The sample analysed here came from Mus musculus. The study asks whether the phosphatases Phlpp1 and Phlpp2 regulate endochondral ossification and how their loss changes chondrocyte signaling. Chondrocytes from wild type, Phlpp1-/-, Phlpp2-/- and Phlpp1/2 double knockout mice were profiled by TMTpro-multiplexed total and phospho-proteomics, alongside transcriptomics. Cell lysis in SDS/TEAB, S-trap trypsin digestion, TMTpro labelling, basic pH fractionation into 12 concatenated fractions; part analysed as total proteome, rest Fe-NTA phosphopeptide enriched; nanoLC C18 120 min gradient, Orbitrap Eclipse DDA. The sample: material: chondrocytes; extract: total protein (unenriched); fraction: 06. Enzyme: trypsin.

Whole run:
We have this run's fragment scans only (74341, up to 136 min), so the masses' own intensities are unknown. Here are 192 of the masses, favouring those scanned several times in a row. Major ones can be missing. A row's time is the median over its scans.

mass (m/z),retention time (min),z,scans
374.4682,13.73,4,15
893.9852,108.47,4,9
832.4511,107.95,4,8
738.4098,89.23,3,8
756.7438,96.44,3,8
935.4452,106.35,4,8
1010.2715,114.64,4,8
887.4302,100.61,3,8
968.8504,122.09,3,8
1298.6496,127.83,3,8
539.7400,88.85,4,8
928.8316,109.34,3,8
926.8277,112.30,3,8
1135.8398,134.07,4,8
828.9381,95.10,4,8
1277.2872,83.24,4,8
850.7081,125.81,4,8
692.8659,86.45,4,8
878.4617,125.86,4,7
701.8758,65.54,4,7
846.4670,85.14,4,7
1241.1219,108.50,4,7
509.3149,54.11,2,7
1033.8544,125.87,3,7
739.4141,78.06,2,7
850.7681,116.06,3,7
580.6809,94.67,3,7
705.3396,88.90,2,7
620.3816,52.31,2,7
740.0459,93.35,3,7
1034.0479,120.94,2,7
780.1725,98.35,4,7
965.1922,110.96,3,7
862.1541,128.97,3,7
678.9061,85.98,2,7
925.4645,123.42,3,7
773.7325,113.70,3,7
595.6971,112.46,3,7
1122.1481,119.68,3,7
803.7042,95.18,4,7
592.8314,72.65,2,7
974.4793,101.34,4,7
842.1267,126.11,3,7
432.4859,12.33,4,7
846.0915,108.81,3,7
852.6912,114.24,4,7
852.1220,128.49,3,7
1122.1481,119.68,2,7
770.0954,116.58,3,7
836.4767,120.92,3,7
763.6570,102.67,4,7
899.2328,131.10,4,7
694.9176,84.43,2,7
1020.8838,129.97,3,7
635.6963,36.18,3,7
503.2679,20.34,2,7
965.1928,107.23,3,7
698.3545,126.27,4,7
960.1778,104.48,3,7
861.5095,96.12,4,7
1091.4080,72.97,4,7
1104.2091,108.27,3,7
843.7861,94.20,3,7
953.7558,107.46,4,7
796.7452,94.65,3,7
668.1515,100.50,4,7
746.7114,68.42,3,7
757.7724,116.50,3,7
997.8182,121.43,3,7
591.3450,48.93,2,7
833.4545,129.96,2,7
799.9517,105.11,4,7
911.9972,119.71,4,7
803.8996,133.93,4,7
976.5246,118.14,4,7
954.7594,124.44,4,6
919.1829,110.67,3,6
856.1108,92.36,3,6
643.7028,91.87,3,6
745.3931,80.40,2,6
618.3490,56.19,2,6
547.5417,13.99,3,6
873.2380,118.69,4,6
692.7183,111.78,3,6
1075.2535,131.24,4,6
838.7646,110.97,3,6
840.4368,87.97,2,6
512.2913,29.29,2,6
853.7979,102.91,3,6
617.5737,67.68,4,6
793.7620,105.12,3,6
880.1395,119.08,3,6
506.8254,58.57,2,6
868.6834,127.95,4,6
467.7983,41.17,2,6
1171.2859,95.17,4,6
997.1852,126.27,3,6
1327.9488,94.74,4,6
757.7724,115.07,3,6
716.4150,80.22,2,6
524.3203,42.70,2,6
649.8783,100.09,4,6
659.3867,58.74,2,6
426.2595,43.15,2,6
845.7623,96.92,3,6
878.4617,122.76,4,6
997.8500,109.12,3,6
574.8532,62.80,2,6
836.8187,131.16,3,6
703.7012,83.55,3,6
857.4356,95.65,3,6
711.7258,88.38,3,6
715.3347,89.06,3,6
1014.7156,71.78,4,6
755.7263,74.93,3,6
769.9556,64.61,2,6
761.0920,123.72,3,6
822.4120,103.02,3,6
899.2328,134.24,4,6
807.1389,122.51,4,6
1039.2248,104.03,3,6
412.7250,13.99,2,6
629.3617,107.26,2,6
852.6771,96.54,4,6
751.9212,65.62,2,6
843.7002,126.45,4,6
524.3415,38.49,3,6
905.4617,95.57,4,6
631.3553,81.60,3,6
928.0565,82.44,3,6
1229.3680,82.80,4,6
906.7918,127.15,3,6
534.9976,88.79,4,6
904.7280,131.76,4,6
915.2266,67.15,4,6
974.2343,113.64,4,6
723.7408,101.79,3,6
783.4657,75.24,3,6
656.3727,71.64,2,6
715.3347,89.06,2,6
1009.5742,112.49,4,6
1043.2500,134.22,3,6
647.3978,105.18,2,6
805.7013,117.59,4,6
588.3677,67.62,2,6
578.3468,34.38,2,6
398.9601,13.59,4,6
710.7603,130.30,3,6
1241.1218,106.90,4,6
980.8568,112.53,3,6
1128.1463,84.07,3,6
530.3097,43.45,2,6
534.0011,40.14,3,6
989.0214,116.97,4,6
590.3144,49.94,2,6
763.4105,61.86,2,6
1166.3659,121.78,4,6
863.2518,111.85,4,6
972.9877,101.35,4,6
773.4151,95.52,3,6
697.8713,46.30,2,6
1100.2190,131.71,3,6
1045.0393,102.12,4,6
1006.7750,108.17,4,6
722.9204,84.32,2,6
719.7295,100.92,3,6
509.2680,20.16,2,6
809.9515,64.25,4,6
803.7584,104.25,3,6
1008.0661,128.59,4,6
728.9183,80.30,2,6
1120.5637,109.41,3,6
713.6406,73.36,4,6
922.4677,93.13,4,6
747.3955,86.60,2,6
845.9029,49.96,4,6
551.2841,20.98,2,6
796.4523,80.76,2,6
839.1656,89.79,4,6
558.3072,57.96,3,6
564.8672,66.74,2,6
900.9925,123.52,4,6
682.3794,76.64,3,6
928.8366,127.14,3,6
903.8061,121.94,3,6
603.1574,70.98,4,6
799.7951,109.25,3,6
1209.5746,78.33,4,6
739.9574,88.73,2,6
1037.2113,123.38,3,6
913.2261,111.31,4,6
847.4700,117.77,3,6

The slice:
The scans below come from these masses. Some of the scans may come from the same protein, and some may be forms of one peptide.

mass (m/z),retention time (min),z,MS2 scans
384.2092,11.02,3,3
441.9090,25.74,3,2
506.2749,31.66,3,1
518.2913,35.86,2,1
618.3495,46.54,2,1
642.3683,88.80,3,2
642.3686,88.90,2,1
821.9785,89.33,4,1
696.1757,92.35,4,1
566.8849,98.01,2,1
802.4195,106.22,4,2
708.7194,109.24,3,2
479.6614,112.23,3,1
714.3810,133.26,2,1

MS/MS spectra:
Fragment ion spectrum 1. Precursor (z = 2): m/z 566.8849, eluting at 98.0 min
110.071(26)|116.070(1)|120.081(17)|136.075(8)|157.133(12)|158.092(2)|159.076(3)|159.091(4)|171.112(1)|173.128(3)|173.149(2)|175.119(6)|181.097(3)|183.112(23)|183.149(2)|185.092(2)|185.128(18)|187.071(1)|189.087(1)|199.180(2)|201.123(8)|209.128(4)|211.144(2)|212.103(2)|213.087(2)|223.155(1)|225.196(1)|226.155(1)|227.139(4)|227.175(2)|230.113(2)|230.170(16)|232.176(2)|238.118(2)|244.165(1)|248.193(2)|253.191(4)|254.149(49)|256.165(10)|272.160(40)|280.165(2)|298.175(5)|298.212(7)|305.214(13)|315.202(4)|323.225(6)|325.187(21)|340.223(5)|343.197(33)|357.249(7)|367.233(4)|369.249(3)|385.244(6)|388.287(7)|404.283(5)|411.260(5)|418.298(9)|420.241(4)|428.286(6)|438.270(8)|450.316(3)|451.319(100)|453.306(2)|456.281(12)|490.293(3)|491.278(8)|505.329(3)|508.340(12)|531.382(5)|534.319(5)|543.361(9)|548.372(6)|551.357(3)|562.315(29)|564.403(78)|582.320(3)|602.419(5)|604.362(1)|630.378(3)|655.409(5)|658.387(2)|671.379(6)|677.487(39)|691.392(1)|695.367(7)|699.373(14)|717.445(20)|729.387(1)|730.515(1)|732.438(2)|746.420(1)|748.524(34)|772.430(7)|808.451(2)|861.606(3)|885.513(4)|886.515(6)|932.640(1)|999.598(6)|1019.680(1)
Fragment matches:
| m/z | ion |
|---|---|
| 451.32 | y1 +K(tmtpro) |
| 564.40 | y2 +L |
| 677.49 | y3 +L |
| 748.52 | y4 +A |
| 861.61 | y5 +L |
| 932.64 | y6 +A |
| 1019.68 | y7 +S |
| 201.12 | b2 +IS |
| 272.16 | b3 +A |
| 385.24 | b4 +L |
| 456.28 | b5 +A |
| 730.52 | y4-H2O |
| 183.11 | b2-H2O |
| 254.15 | b3-H2O |
| 367.23 | b4-H2O |
| 438.27 | b5-H2O |
| 551.36 | b6-H2O |
| 173.13 | a2 |
| 244.17 | a3 |
| 357.25 | a4 |
| 428.29 | a5 |
| 157.13 | int AL-CO |
| 159.08 | int SA |
| 185.13 | int AL |
| 199.18 | int LL-CO |
| 227.18 | int LL |
| 256.17 | int ALA |
| 298.21 | int LAL |
| 343.20 | int SALA |
| 369.25 | int ALAL |
| 305.21 | intact tag |
Assignment: ISALALLK(tmtpro) (0.99)
From: COP9 signalosome complex subunit 5 (Cops5, O35864)

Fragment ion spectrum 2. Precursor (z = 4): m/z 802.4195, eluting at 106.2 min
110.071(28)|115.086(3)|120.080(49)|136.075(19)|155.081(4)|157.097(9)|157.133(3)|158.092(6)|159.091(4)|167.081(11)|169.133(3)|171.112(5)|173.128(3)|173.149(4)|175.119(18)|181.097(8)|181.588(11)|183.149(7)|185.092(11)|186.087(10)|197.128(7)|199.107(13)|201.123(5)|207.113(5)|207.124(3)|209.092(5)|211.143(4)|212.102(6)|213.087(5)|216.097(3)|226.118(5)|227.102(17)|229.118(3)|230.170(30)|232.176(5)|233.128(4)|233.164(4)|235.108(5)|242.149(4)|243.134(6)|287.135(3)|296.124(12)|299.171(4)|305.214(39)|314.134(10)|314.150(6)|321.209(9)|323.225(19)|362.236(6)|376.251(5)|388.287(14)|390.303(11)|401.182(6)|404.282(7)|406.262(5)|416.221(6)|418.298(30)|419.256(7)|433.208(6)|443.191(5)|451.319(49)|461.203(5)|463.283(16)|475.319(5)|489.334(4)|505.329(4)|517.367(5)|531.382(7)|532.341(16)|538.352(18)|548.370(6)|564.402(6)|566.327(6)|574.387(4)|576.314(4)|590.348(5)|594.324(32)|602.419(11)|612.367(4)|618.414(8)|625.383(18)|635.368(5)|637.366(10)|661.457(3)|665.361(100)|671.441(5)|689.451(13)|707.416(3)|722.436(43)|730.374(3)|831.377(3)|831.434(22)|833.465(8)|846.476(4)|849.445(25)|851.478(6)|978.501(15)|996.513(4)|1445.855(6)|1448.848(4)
Fragment matches:
| m/z | ion |
|---|---|
| 451.32 | y1 +K(tmtpro) |
| 538.35 | y2 +S |
| 625.38 | y3 +S |
| 722.44 | y4 +P |
| 851.48 | y5 +E |
| 362.24 | b1 +(tmtpro)-G |
| 463.28 | b2 +T |
| 594.32 | b3 +M |
| 665.36 | b4 +A |
| 849.45 | b6 +PS |
| 996.51 | b7 +F |
| 833.47 | y5-H2O |
| 576.31 | b3-H2O |
| 831.43 | b6-H2O |
| 978.50 | b7-H2O |
| 566.33 | a3 |
| 637.37 | a4 |
| 287.14 | int SAAG |
| 296.12 | int PES-H2O |
| 299.17 | int GQL |
| 314.13 | int PES |
| 401.18 | int TMAP |
| 461.20 | int PESF |
| 120.08 | Imm-F |
| 305.21 | intact tag |
Assignment: (tmtpro)-GTMAPSFSSAAGQLATPESFIEPSSK(tmtpro) (0.90)
From: mRNA-decapping enzyme 1A (Dcp1a, Q91YD3)

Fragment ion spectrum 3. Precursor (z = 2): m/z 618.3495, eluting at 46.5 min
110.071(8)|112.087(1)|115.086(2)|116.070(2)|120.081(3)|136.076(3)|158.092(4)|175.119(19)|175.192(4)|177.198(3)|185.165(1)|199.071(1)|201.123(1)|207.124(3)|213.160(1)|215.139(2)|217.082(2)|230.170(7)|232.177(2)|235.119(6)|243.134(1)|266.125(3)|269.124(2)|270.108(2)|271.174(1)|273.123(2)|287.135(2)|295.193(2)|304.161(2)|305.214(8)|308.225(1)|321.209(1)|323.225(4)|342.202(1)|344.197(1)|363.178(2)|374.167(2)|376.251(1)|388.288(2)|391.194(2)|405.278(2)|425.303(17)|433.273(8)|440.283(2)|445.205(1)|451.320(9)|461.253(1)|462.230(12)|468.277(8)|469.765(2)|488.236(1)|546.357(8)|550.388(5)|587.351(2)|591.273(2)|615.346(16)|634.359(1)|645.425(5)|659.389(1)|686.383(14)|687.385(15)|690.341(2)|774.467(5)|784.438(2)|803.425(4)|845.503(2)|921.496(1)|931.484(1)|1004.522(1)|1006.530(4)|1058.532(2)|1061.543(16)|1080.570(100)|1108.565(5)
Fragment matches:
| m/z | ion |
|---|---|
| 175.12 | y1 +R |
| 304.16 | y2 +E |
| 391.19 | y3 +S |
| 462.23 | y4 +A |
| 591.27 | y5 +E |
| 690.34 | y6 +V |
| 803.43 | y7 +L |
| 433.27 | b1 +(tmtpro)-Q |
| 546.36 | b2 +L |
| 645.43 | b3 +V |
| 774.47 | b4 +E |
| 845.50 | b5 +A |
| 158.09 | y1-NH3 |
| 287.14 | y2-NH3 |
| 374.17 | y3-NH3 |
| 445.21 | y4-NH3 |
| 405.28 | a1 |
| 342.20 | int LVE |
| 112.09 | Imm-R-NH3 |
| 305.21 | intact tag |
Assignment: (tmtpro)-QLVEASER (0.99)
From: Serine/threonine-protein kinase MRCK beta (Cdc42bpb, Q7TT50)

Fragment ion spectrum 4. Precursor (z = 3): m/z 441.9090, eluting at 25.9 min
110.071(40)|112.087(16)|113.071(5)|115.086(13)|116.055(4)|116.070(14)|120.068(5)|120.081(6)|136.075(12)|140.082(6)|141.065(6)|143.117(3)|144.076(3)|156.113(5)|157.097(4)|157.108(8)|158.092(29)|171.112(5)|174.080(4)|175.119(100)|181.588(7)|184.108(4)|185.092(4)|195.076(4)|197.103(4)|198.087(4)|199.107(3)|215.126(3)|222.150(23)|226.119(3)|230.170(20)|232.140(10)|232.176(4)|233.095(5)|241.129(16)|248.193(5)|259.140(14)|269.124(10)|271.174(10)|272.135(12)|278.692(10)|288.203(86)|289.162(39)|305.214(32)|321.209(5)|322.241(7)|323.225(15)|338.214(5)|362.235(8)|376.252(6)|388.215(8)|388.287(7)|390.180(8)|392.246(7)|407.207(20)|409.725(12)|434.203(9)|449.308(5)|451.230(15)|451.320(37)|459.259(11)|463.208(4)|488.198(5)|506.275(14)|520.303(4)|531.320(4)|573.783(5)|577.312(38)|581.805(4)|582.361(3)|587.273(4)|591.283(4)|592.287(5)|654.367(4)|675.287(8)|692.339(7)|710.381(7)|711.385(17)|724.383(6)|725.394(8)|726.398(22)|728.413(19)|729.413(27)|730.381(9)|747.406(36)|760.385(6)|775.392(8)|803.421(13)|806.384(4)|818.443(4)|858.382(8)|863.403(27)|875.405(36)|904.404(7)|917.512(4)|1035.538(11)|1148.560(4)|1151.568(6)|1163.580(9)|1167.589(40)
Fragment matches:
| m/z | ion |
|---|---|
| 175.12 | y1 +R |
| 407.21 | y3 +MT |
| 506.28 | y4 +V |
| 577.31 | y5 +A |
| 289.16 | y5(2+) |
| 692.34 | y6 +D |
| 806.38 | y7 +N |
| 863.40 | y8 +G |
| 747.41 | b4 |
| 818.44 | b5 +A |
| 409.73 | b5(2+) |
| 917.51 | b6 +V |
| 459.26 | b6(2+) |
| 157.11 | y1-H2O |
| 158.09 | y1-NH3 |
| 259.14 | y2-NH3 |
| 390.18 | y3-NH3 |
| 730.38 | b4-NH3 |
| 112.09 | Imm-R-NH3 |
| 305.21 | intact tag |
Assignment: (tmtpro)-RGNDAVMTR (0.99)
From: Iron-responsive element-binding protein 2 (Ireb2, Q811J3)

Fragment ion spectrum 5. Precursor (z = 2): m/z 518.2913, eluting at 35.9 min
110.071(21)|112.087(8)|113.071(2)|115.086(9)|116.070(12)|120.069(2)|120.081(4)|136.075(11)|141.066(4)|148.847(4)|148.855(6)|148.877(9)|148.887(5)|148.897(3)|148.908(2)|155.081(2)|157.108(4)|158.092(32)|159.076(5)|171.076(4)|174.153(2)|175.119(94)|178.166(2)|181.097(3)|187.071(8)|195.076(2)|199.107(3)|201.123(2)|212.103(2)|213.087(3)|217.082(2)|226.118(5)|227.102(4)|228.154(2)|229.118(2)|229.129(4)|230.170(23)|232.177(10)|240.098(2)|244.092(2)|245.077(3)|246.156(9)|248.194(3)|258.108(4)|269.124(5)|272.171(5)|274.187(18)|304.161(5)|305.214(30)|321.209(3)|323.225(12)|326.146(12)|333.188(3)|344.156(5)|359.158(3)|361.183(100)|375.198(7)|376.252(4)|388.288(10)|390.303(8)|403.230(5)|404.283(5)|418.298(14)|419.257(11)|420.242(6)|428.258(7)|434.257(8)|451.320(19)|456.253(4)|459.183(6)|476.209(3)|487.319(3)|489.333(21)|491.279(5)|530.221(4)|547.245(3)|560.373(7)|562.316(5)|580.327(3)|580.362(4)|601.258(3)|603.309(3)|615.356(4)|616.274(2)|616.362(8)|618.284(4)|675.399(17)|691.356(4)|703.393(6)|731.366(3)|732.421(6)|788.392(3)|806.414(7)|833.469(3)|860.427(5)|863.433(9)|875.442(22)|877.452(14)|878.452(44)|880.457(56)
Fragment matches:
| m/z | ion |
|---|---|
| 175.12 | y1 +R |
| 304.16 | y2 +E |
| 361.18 | y3 +G |
| 476.21 | y4 +D |
| 547.25 | y5 +A |
| 618.28 | y6 +A |
| 418.30 | b1 +(tmtpro)-L |
| 489.33 | b2 +A |
| 560.37 | b3 +A |
| 675.40 | b4 +D |
| 732.42 | b5 +G |
| 157.11 | y1-H2O |
| 158.09 | y1-NH3 |
| 344.16 | y3-NH3 |
| 459.18 | y4-NH3 |
| 530.22 | y5-NH3 |
| 601.26 | y6-NH3 |
| 390.30 | a1 |
| 244.09 | int ADG |
| 258.11 | int AAD |
| 112.09 | Imm-R-NH3 |
| 305.21 | intact tag |
Assignment: (tmtpro)-LAADGER (0.99)
From: Chondroitin sulfate synthase 2 (Chpf, Q6IQX7)

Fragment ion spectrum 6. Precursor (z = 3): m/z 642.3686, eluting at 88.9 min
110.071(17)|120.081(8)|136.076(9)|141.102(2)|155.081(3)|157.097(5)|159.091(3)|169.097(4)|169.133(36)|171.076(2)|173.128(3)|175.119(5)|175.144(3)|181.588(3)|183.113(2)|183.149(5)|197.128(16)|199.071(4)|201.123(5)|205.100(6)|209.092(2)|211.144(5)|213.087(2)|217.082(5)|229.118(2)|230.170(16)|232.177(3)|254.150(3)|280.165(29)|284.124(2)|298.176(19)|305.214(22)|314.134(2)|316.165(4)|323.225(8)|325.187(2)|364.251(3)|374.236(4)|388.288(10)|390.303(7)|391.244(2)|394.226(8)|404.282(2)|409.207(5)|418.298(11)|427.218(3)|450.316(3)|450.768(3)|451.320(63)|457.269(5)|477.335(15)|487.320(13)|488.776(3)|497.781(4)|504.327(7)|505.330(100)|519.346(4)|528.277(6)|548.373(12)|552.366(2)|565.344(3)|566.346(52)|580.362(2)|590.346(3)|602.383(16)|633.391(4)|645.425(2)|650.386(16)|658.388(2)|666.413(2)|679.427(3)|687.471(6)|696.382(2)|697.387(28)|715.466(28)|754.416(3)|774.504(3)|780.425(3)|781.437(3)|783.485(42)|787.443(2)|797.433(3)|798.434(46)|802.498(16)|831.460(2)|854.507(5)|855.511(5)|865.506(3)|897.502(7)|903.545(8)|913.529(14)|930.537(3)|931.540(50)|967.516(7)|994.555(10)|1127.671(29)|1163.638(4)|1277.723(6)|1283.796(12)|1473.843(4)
Fragment matches:
| m/z | ion |
|---|---|
| 451.32 | y1 +K(tmtpro) |
| 566.35 | y2 +D |
| 697.39 | y3 +M |
| 798.43 | y4 +T |
| 897.50 | y5 +V |
| 994.56 | y6 +P |
| 497.78 | y6(2+) |
| 505.33 | b2 +(tmtpro)-SI |
| 602.38 | b3 +P |
| 715.47 | b4 +L |
| 802.50 | b5 +S |
| 931.54 | b6 +E |
| 1127.67 | b8 +PV |
| 780.43 | y4-H2O |
| 488.78 | y6-H2O(2+) |
| 487.32 | b2-H2O |
| 913.53 | b6-H2O |
| 364.25 | a1 |
| 477.34 | a2 |
| 687.47 | a4 |
| 774.50 | a5 |
| 903.55 | a6 |
| 169.13 | int PV-CO |
| 173.13 | int LS-CO |
| 183.11 | int LS-H2O |
| 183.15 | int IP-CO |
| 197.13 | int PV |
| 199.07 | int SE-H2O |
| 201.12 | int LS |
| 211.14 | int IP |
| 217.08 | int SE |
| 280.17 | int PLS-H2O |
| 298.18 | int PLS |
| 314.13 | int SEP |
| 427.22 | int PLSE |
| 305.21 | intact tag |
Assignment: (tmtpro)-SIPLSEPVTMDK(tmtpro) (0.99)
From: RNA helicase aquarius (Aqr, Q8CFQ3)

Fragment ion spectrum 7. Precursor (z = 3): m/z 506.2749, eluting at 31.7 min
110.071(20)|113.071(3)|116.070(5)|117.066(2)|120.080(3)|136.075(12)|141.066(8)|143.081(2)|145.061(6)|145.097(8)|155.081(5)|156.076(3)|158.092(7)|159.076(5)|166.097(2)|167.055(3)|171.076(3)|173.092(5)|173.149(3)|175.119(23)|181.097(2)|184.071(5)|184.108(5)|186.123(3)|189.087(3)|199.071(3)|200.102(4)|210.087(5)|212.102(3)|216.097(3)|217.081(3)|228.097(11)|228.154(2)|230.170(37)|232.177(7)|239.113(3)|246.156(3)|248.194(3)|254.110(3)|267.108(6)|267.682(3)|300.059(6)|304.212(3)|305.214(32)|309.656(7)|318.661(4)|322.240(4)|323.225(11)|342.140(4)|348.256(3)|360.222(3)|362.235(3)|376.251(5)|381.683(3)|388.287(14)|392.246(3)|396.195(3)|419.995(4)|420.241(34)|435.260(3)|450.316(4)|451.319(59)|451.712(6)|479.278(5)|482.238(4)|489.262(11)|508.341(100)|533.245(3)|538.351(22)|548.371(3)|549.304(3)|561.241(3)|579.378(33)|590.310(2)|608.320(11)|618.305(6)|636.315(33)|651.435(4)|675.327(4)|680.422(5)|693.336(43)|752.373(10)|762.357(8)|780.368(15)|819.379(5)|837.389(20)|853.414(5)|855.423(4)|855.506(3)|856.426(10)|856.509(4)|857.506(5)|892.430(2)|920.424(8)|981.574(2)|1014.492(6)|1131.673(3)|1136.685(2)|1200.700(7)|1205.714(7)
Fragment matches:
| m/z | ion |
|---|---|
| 451.32 | y1 +K(tmtpro) |
| 508.34 | y2 +G |
| 579.38 | y3 +A |
| 680.42 | y4 +T |
| 420.24 | b1 +(tmtpro)-D |
| 636.32 | b3 +SE |
| 693.34 | b4 +G |
| 780.37 | b5 +S |
| 837.39 | b6 +G |
| 360.22 | y5-H2O(2+) |
| 489.26 | b2-H2O |
| 618.31 | b3-H2O |
| 675.33 | b4-H2O |
| 762.36 | b5-H2O |
| 819.38 | b6-H2O |
| 920.42 | b7-H2O |
| 392.25 | a1 |
| 479.28 | a2 |
| 608.32 | a3 |
| 752.37 | a5 |
| 117.07 | int GS-CO |
| 141.07 | int GT-H2O |
| 145.06 | int GS |
| 145.10 | int TA-CO |
| 155.08 | int TA-H2O |
| 159.08 | int GT |
| 173.09 | int TA |
| 189.09 | int SE-CO |
| 199.07 | int SE-H2O |
| 217.08 | int SE |
| 305.21 | intact tag |
Assignment: (tmtpro)-DSEGSGTAGK(tmtpro) (0.99)
From: Intersectin-1 (Itsn1, Q9Z0R4)

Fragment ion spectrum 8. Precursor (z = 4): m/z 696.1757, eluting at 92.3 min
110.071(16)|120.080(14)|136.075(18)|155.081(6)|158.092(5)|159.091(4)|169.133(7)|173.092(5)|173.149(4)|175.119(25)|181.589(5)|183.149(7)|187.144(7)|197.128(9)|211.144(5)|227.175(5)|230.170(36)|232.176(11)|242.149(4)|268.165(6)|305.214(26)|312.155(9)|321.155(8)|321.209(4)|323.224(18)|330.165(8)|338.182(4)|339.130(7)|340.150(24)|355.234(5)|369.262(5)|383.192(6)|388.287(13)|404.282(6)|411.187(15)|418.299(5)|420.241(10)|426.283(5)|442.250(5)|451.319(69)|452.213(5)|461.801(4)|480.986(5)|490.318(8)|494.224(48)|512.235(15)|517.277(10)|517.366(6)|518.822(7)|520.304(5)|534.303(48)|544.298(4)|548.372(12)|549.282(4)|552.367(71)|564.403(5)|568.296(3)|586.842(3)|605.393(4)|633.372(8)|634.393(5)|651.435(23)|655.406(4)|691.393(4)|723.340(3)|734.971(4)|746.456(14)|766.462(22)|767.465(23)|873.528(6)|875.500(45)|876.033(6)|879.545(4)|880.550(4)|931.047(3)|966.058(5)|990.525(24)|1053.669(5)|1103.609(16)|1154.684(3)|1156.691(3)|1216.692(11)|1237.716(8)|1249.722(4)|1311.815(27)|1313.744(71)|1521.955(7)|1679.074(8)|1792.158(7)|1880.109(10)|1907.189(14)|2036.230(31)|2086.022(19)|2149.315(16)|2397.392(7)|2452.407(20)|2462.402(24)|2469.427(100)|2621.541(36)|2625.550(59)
Fragment matches:
| m/z | ion |
|---|---|
| 175.12 | y1 +R |
| 338.18 | y2 +Y |
| 534.30 | y4 +PV |
| 633.37 | y5 +V |
| 746.46 | y6 +I |
| 875.50 | y7 +E |
| 990.53 | y8 +D |
| 1103.61 | y9 +L |
| 1216.69 | y10 +L |
| 1313.74 | y11 +P |
| 873.53 | y12(2+) +K(tmtpro) |
| 966.06 | y14(2+) +AN |
| 369.26 | b1(2+) +(tmtpro)-K(tmtpro) |
| 426.28 | b2(2+) +N |
| 461.80 | b3(2+) +A |
| 518.82 | b4(2+) +N |
| 734.97 | b5(2+) +K(tmtpro) |
| 490.32 | b5(3+) |
| 1679.07 | b7 +PL |
| 1792.16 | b8 +L |
| 1907.19 | b9 +D |
| 2036.23 | b10 +E |
| 2149.32 | b11 +I |
| 158.09 | y1-NH3 |
| 321.16 | y2-NH3 |
| 517.28 | y4-NH3 |
| 568.30 | int PLLDE |
| 136.08 | Imm-Y |
| 305.21 | intact tag |
Assignment: (tmtpro)-K(tmtpro)NANK(tmtpro)PLLDEIVPVYR (0.99)
From: Golgi resident protein GCP60 (Acbd3, Q8BMP6)

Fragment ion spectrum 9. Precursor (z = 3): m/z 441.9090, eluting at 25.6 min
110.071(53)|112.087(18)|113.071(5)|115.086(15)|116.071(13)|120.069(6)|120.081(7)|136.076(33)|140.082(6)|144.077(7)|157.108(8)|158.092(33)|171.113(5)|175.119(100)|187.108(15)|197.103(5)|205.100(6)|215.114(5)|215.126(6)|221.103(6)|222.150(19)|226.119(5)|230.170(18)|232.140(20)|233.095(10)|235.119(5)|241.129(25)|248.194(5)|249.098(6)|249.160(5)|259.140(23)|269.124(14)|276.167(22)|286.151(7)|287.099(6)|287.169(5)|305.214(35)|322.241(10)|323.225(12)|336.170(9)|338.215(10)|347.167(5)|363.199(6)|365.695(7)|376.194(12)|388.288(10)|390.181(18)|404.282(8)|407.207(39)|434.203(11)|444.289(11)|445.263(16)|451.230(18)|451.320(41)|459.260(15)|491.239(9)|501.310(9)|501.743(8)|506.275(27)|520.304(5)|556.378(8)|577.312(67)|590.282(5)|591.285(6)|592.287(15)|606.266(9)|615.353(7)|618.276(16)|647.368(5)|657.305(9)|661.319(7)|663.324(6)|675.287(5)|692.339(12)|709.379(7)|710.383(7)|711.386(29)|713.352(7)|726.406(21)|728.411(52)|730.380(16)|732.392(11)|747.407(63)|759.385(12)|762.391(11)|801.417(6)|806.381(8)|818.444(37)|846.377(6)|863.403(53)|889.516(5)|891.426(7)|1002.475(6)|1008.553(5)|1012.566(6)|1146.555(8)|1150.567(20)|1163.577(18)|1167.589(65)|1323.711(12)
The same precursor as scan 4 and at about the same time. Recurring here: that scan's b6(2+), y1, y3, y4, y5, y6, y7 and y8.
Fragment matches:
| m/z | ion |
|---|---|
| 175.12 | y1 +R |
| 276.17 | y2 +T |
| 407.21 | y3 +M |
| 506.28 | y4 +V |
| 577.31 | y5 +A |
| 692.34 | y6 +D |
| 806.38 | y7 +N |
| 863.40 | y8 +G |
| 747.41 | b4 |
| 818.44 | b5 +A |
| 459.26 | b6(2+) +V |
| 157.11 | y1-H2O |
| 158.09 | y1-NH3 |
| 259.14 | y2-NH3 |
| 390.18 | y3-NH3 |
| 846.38 | y8-NH3 |
| 501.31 | b2-NH3 |
| 615.35 | b3-NH3 |
| 730.38 | b4-NH3 |
| 365.70 | b4-NH3(2+) |
| 801.42 | b5-NH3 |
| 1323.71 | prec |
| 287.10 | int GND |
| 112.09 | Imm-R-NH3 |
| 305.21 | intact tag |
Assignment: (tmtpro)-RGNDAVMTR (0.99)
From: Iron-responsive element-binding protein 2 (Ireb2, Q811J3)

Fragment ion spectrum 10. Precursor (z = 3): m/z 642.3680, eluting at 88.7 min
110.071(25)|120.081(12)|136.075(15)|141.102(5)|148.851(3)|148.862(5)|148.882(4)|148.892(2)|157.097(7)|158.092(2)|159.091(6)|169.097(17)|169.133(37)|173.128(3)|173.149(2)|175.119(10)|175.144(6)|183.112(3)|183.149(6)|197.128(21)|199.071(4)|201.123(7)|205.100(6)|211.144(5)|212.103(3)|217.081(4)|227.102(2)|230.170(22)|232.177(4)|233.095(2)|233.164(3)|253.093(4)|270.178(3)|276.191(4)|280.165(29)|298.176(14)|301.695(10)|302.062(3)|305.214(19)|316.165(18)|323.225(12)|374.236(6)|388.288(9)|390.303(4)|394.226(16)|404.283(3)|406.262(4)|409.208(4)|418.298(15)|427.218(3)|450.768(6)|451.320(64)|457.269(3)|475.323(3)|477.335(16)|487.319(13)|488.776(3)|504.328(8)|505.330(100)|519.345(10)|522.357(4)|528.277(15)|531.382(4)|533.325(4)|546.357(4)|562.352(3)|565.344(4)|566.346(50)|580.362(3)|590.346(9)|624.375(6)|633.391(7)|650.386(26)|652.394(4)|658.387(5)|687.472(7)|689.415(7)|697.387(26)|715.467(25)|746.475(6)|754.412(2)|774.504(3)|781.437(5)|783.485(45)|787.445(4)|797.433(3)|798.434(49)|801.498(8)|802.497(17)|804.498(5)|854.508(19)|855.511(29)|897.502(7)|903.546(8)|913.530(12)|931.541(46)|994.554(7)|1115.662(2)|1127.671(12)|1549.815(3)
Same precursor as scan 6 and at about the same time. Shared peaks include that scan's b6, b8, y1, y2, y3, y4, y5 and y6.
Fragment matches:
| m/z | ion |
|---|---|
| 451.32 | y1 +K(tmtpro) |
| 566.35 | y2 +D |
| 697.39 | y3 +M |
| 798.43 | y4 +T |
| 897.50 | y5 +V |
| 994.55 | y6 +P |
| 505.33 | b2 +(tmtpro)-SI |
| 715.47 | b4 +PL |
| 802.50 | b5 +S |
| 931.54 | b6 +E |
| 1127.67 | b8 +PV |
| 488.78 | y6-H2O(2+) |
| 487.32 | b2-H2O |
| 913.53 | b6-H2O |
| 477.34 | a2 |
| 687.47 | a4 |
| 774.50 | a5 |
| 903.55 | a6 |
| 280.17 | int PLS-H2O |
| 298.18 | int PLS |
| 427.22 | int PLSE |
| 305.21 | intact tag |
Assignment: (tmtpro)-SIPLSEPVTMDK(tmtpro) (0.99)
From: RNA helicase aquarius (Aqr, Q8CFQ3)

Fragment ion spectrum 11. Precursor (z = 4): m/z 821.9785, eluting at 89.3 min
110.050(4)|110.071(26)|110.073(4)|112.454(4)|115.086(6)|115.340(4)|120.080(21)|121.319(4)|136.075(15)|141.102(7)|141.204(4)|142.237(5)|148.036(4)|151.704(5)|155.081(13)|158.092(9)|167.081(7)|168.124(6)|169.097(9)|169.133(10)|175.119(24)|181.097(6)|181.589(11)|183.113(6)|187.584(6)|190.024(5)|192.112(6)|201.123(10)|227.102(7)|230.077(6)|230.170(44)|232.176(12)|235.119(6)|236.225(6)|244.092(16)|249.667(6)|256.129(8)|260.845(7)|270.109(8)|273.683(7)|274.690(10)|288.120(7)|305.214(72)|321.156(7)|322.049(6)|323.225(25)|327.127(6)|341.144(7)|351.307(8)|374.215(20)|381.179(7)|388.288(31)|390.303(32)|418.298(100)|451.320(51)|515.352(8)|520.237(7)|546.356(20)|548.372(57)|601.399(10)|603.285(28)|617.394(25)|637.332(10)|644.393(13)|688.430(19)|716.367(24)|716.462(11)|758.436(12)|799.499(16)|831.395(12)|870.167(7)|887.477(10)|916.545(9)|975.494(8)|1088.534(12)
Fragment matches:
| m/z | ion |
|---|---|
| 451.32 | y1 +K(tmtpro) |
| 548.37 | y2 +P |
| 274.69 | y2(2+) |
| 716.46 | y4 +PA |
| 418.30 | b1 +(tmtpro)-I |
| 515.35 | b2 +P |
| 644.39 | b3 +E |
| 758.44 | b4 +N |
| 887.48 | b5 +E |
| 601.40 | y3-H2O |
| 390.30 | a1 |
| 256.13 | int SAP |
| 341.14 | int PEN |
| 799.50 | int PTPAK(tmtpro) |
| 305.21 | intact tag |
Assignment: (tmtpro)-IPENEVPTPAK(tmtpro)PVTDLTSAPAPK(tmtpro) (0.90)
From: Intersectin-1 (Itsn1, Q9Z0R4)

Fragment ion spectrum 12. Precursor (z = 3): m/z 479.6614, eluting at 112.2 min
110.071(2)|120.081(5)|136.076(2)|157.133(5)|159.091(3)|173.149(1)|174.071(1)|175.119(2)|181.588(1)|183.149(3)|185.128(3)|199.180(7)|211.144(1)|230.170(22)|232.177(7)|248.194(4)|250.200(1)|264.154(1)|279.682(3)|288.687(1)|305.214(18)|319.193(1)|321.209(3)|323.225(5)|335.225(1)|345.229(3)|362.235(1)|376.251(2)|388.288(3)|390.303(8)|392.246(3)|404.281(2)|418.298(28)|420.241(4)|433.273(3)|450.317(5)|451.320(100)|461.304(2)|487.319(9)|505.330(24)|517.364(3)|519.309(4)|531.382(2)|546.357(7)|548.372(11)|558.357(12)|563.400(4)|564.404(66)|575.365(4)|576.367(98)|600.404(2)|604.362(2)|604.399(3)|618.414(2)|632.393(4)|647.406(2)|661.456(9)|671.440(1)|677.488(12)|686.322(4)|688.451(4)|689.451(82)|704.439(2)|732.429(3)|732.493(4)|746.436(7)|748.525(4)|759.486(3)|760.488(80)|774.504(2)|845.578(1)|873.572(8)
Compared with scan 1, the neutral mass is about 304.21 Da heavier. Recurring here: scan 1's y1, y2, y3 and y4. Shifted by that mass: that scan's b2 to 505.33, b3 to 576.37, b4 to 689.45, b5 to 760.49.
Fragment matches:
| m/z | ion |
|---|---|
| 451.32 | y1 +K(tmtpro) |
| 564.40 | y2 +L |
| 677.49 | y3 +L |
| 748.53 | y4 +A |
| 418.30 | b1 +(tmtpro)-I |
| 505.33 | b2 +S |
| 576.37 | b3 +A |
| 689.45 | b4 +L |
| 760.49 | b5 +A |
| 873.57 | b6 +L |
| 487.32 | b2-H2O |
| 558.36 | b3-H2O |
| 671.44 | b4-H2O |
| 390.30 | a1 |
| 548.37 | a3 |
| 661.46 | a4 |
| 732.49 | a5 |
| 845.58 | a6 |
| 157.13 | int AL-CO |
| 185.13 | int AL |
| 305.21 | intact tag |
Assignment: (tmtpro)-ISALALLK(tmtpro) (0.99)
From: COP9 signalosome complex subunit 5 (Cops5, O35864)

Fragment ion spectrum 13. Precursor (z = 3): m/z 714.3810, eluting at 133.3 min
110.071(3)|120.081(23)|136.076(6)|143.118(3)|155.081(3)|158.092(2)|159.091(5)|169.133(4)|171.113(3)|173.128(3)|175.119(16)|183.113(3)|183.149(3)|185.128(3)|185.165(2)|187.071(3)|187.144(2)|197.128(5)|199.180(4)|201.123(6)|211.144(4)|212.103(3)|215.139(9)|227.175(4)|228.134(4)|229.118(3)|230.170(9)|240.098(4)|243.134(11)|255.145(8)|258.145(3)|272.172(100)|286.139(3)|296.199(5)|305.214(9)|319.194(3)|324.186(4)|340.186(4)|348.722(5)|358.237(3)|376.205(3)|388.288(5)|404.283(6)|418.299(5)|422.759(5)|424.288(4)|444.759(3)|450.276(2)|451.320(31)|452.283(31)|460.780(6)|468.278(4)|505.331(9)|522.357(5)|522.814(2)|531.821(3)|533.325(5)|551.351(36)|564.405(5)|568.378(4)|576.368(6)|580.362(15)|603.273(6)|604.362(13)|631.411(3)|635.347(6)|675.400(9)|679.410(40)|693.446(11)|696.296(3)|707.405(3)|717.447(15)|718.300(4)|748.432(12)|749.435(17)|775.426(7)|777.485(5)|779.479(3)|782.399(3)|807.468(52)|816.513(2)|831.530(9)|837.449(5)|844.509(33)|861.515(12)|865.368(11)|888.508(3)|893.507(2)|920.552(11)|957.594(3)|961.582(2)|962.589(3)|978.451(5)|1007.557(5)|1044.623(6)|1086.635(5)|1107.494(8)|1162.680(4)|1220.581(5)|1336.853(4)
Fragment matches:
| m/z | ion |
|---|---|
| 175.12 | y1 +R |
| 272.17 | y2 +P |
| 603.27 | y5 +SED |
| 718.30 | y6 +D |
| 865.37 | y7 +F |
| 978.45 | y8 +L |
| 1107.49 | y9 +E |
| 1220.58 | y10 +L |
| 452.28 | b1 +(tmtpro)-F |
| 551.35 | b2 +V |
| 679.41 | b3 +Q |
| 807.47 | b4 +Q |
| 920.55 | b5 +L |
| 1162.68 | b7 +LE |
| 158.09 | y1-NH3 |
| 255.15 | y2-NH3 |
| 424.29 | a1 |
| 779.48 | a4 |
| 199.18 | int LL-CO |
| 215.14 | int LE-CO |
| 227.18 | int LL |
| 228.13 | int VQ |
| 243.13 | int LE |
| 120.08 | Imm-F |
| 305.21 | intact tag |
Assignment: (tmtpro)-FVQQLLELFDSEDPR with an M+1 precursor (0.99)
From: Serine/threonine-protein phosphatase 2A 56 kDa regulatory subunit alpha isoform (Ppp2r5a, Q6PD03)

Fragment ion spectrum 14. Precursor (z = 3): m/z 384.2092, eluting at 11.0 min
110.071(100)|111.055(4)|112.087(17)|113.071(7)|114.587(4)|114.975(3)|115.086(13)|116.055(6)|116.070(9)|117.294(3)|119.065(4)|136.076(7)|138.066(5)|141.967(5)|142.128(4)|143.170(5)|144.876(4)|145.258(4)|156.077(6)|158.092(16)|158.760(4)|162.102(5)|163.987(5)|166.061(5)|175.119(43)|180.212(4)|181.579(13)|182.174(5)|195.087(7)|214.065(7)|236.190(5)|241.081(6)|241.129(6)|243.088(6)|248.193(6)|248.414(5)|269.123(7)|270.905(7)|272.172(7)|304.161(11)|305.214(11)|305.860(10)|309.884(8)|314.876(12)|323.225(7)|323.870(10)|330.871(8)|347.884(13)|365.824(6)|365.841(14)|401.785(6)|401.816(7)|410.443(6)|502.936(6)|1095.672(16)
Fragment matches: no assignments
Assignment: no reliable match

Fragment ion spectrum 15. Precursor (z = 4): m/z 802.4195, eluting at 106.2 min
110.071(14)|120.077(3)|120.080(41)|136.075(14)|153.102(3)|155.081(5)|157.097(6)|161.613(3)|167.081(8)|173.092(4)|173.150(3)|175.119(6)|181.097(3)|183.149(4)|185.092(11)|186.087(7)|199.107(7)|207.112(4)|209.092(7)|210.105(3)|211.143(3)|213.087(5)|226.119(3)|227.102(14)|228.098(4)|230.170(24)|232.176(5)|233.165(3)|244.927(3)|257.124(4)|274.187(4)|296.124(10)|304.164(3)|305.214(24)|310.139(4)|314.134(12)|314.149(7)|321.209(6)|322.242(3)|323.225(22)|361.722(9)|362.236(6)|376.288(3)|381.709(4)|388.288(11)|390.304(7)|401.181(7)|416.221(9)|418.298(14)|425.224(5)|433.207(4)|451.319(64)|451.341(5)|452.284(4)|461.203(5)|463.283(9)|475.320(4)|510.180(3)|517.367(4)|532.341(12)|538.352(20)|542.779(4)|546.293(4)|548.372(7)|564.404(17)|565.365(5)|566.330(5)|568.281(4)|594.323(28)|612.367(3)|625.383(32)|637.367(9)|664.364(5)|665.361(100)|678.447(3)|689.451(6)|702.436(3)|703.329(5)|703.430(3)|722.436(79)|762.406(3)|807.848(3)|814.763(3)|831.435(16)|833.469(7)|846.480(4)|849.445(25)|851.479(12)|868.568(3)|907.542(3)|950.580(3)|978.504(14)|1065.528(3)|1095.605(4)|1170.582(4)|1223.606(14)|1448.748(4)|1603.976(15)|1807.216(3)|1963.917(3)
Same precursor as scan 2 and at about the same time. The peaks in common include scan 2's b3, b4, b6, y1, y2, y3, y4 and y5.
Fragment matches:
| m/z | ion |
|---|---|
| 451.32 | y1 +K(tmtpro) |
| 538.35 | y2 +S |
| 625.38 | y3 +S |
| 722.44 | y4 +P |
| 361.72 | y4(2+) |
| 851.48 | y5 +E |
| 362.24 | b1 +(tmtpro)-G |
| 463.28 | b2 +T |
| 594.32 | b3 +M |
| 665.36 | b4 +A |
| 762.41 | b5 +P |
| 849.45 | b6 +S |
| 1170.58 | b9 +FSS |
| 833.47 | y5-H2O |
| 831.44 | b6-H2O |
| 978.50 | b7-H2O |
| 1065.53 | b8-H2O |
| 1223.61 | b10-H2O |
| 566.33 | a3 |
| 637.37 | a4 |
| 155.08 | int AT-H2O |
| 157.10 | int PS-CO |
| 167.08 | int PS-H2O |
| 173.09 | int AT |
| 181.10 | int TP-H2O |
| 185.09 | int PS |
| 186.09 | int GQ |
| 199.11 | int TP |
| 209.09 | int PE-H2O |
| 227.10 | int PE |
| 257.12 | int AGQ |
| 296.12 | int PES-H2O |
| 314.13 | int PES |
| 461.20 | int PESF |
| 703.33 | int PESFIE |
| 120.08 | Imm-F |
| 305.21 | intact tag |
Assignment: (tmtpro)-GTMAPSFSSAAGQLATPESFIEPSSK(tmtpro) (0.99)
From: mRNA-decapping enzyme 1A (Dcp1a, Q91YD3)

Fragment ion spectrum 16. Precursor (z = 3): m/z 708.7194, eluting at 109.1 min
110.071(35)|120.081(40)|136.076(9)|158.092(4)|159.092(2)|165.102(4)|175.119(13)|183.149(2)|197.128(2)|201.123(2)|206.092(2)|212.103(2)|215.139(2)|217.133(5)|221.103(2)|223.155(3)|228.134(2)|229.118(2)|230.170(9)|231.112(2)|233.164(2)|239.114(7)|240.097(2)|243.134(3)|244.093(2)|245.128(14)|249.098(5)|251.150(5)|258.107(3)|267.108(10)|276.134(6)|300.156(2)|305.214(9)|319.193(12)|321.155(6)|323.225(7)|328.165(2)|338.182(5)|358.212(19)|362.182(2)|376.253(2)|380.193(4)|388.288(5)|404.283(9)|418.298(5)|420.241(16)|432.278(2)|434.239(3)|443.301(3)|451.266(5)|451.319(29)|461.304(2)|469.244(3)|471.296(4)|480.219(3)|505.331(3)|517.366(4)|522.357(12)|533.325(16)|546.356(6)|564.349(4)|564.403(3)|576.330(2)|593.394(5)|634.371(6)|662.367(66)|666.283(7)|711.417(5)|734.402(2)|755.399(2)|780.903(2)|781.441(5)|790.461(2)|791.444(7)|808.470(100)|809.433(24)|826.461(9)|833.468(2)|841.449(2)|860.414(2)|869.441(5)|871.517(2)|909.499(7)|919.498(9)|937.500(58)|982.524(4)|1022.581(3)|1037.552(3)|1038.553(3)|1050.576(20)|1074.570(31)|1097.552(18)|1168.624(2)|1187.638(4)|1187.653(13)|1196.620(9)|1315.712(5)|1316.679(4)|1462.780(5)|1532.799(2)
Fragment matches:
| m/z | ion |
|---|---|
| 175.12 | y1 +R |
| 338.18 | y2 +Y |
| 451.27 | y3 +L |
| 564.35 | y4 +L |
| 711.42 | y5 +F |
| 808.47 | y6 +P |
| 1074.57 | y8 +HE |
| 1187.65 | y9 +L |
| 1315.71 | y10 +Q |
| 1462.78 | y11 +F |
| 420.24 | b1 +(tmtpro)-D |
| 533.33 | b2 +L |
| 662.37 | b3 +E |
| 809.43 | b4 +F |
| 937.50 | b5 +Q |
| 1050.58 | b6 +L |
| 1187.64 | b7 +H |
| 1316.68 | b8 +E |
| 780.90 | b10(2+) +PF |
| 158.09 | y1-NH3 |
| 321.16 | y2-NH3 |
| 434.24 | y3-NH3 |
| 791.44 | y6-NH3 |
| 505.33 | a2 |
| 634.37 | a3 |
| 781.44 | a4 |
| 909.50 | a5 |
| 1022.58 | a6 |
| 215.14 | int LE-CO |
| 217.13 | int PF-CO |
| 223.16 | int LH-CO |
| 239.11 | int HE-CO |
| 243.13 | int LE |
| 245.13 | int PF |
| 249.10 | int HE-H2O |
| 251.15 | int LH |
| 267.11 | int HE |
| 276.13 | int FQ |
| 358.21 | int PFL |
| 362.18 | int LHE-H2O |
| 380.19 | int LHE |
| 471.30 | int PFLL |
| 110.07 | Imm-H |
| 120.08 | Imm-F |
| 136.08 | Imm-Y |
| 305.21 | intact tag |
Assignment: (tmtpro)-DLEFQLHEPFLLYR (0.99)
From: mRNA-decapping enzyme 1A (Dcp1a, Q91YD3)

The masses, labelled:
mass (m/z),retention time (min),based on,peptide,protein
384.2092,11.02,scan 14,no label,-
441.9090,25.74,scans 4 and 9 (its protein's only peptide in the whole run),(tmtpro)-RGNDAVMTR,Ireb2 (rests on one peptide)
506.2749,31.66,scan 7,(tmtpro)-DSEGSGTAGK(tmtpro),Itsn1
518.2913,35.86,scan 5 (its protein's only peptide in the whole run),(tmtpro)-LAADGER,Chpf (rests on one peptide)
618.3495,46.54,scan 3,(tmtpro)-QLVEASER,Cdc42bpb
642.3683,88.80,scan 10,(tmtpro)-SIPLSEPVTMDK(tmtpro),Aqr
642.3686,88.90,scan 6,(tmtpro)-SIPLSEPVTMDK(tmtpro),Aqr
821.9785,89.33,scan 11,(tmtpro)-IPENEVPTPAK(tmtpro)PVTDLTSAPAPK(tmtpro),Itsn1
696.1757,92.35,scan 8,(tmtpro)-K(tmtpro)NANK(tmtpro)PLLDEIVPVYR,Acbd3
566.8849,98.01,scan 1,ISALALLK(tmtpro),Cops5
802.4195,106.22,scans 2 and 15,(tmtpro)-GTMAPSFSSAAGQLATPESFIEPSSK(tmtpro),Dcp1a
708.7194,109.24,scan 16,(tmtpro)-DLEFQLHEPFLLYR,Dcp1a
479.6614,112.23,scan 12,(tmtpro)-ISALALLK(tmtpro),Cops5
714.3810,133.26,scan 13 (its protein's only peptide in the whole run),(tmtpro)-FVQQLLELFDSEDPR with an M+1 precursor,Ppp2r5a (rests on one peptide)

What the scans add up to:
- Scans 2, 15 and 16: 2 peptides of mRNA-decapping enzyme 1A (Dcp1a, Q91YD3). These scans cover residues 105-118 and 434-459 of its 602 residues.
- Scans 7 and 11: 2 peptides of Intersectin-1 (Itsn1, Q9Z0R4). These scans cover residues 797-819 and 1052-1061 of its 1714 residues.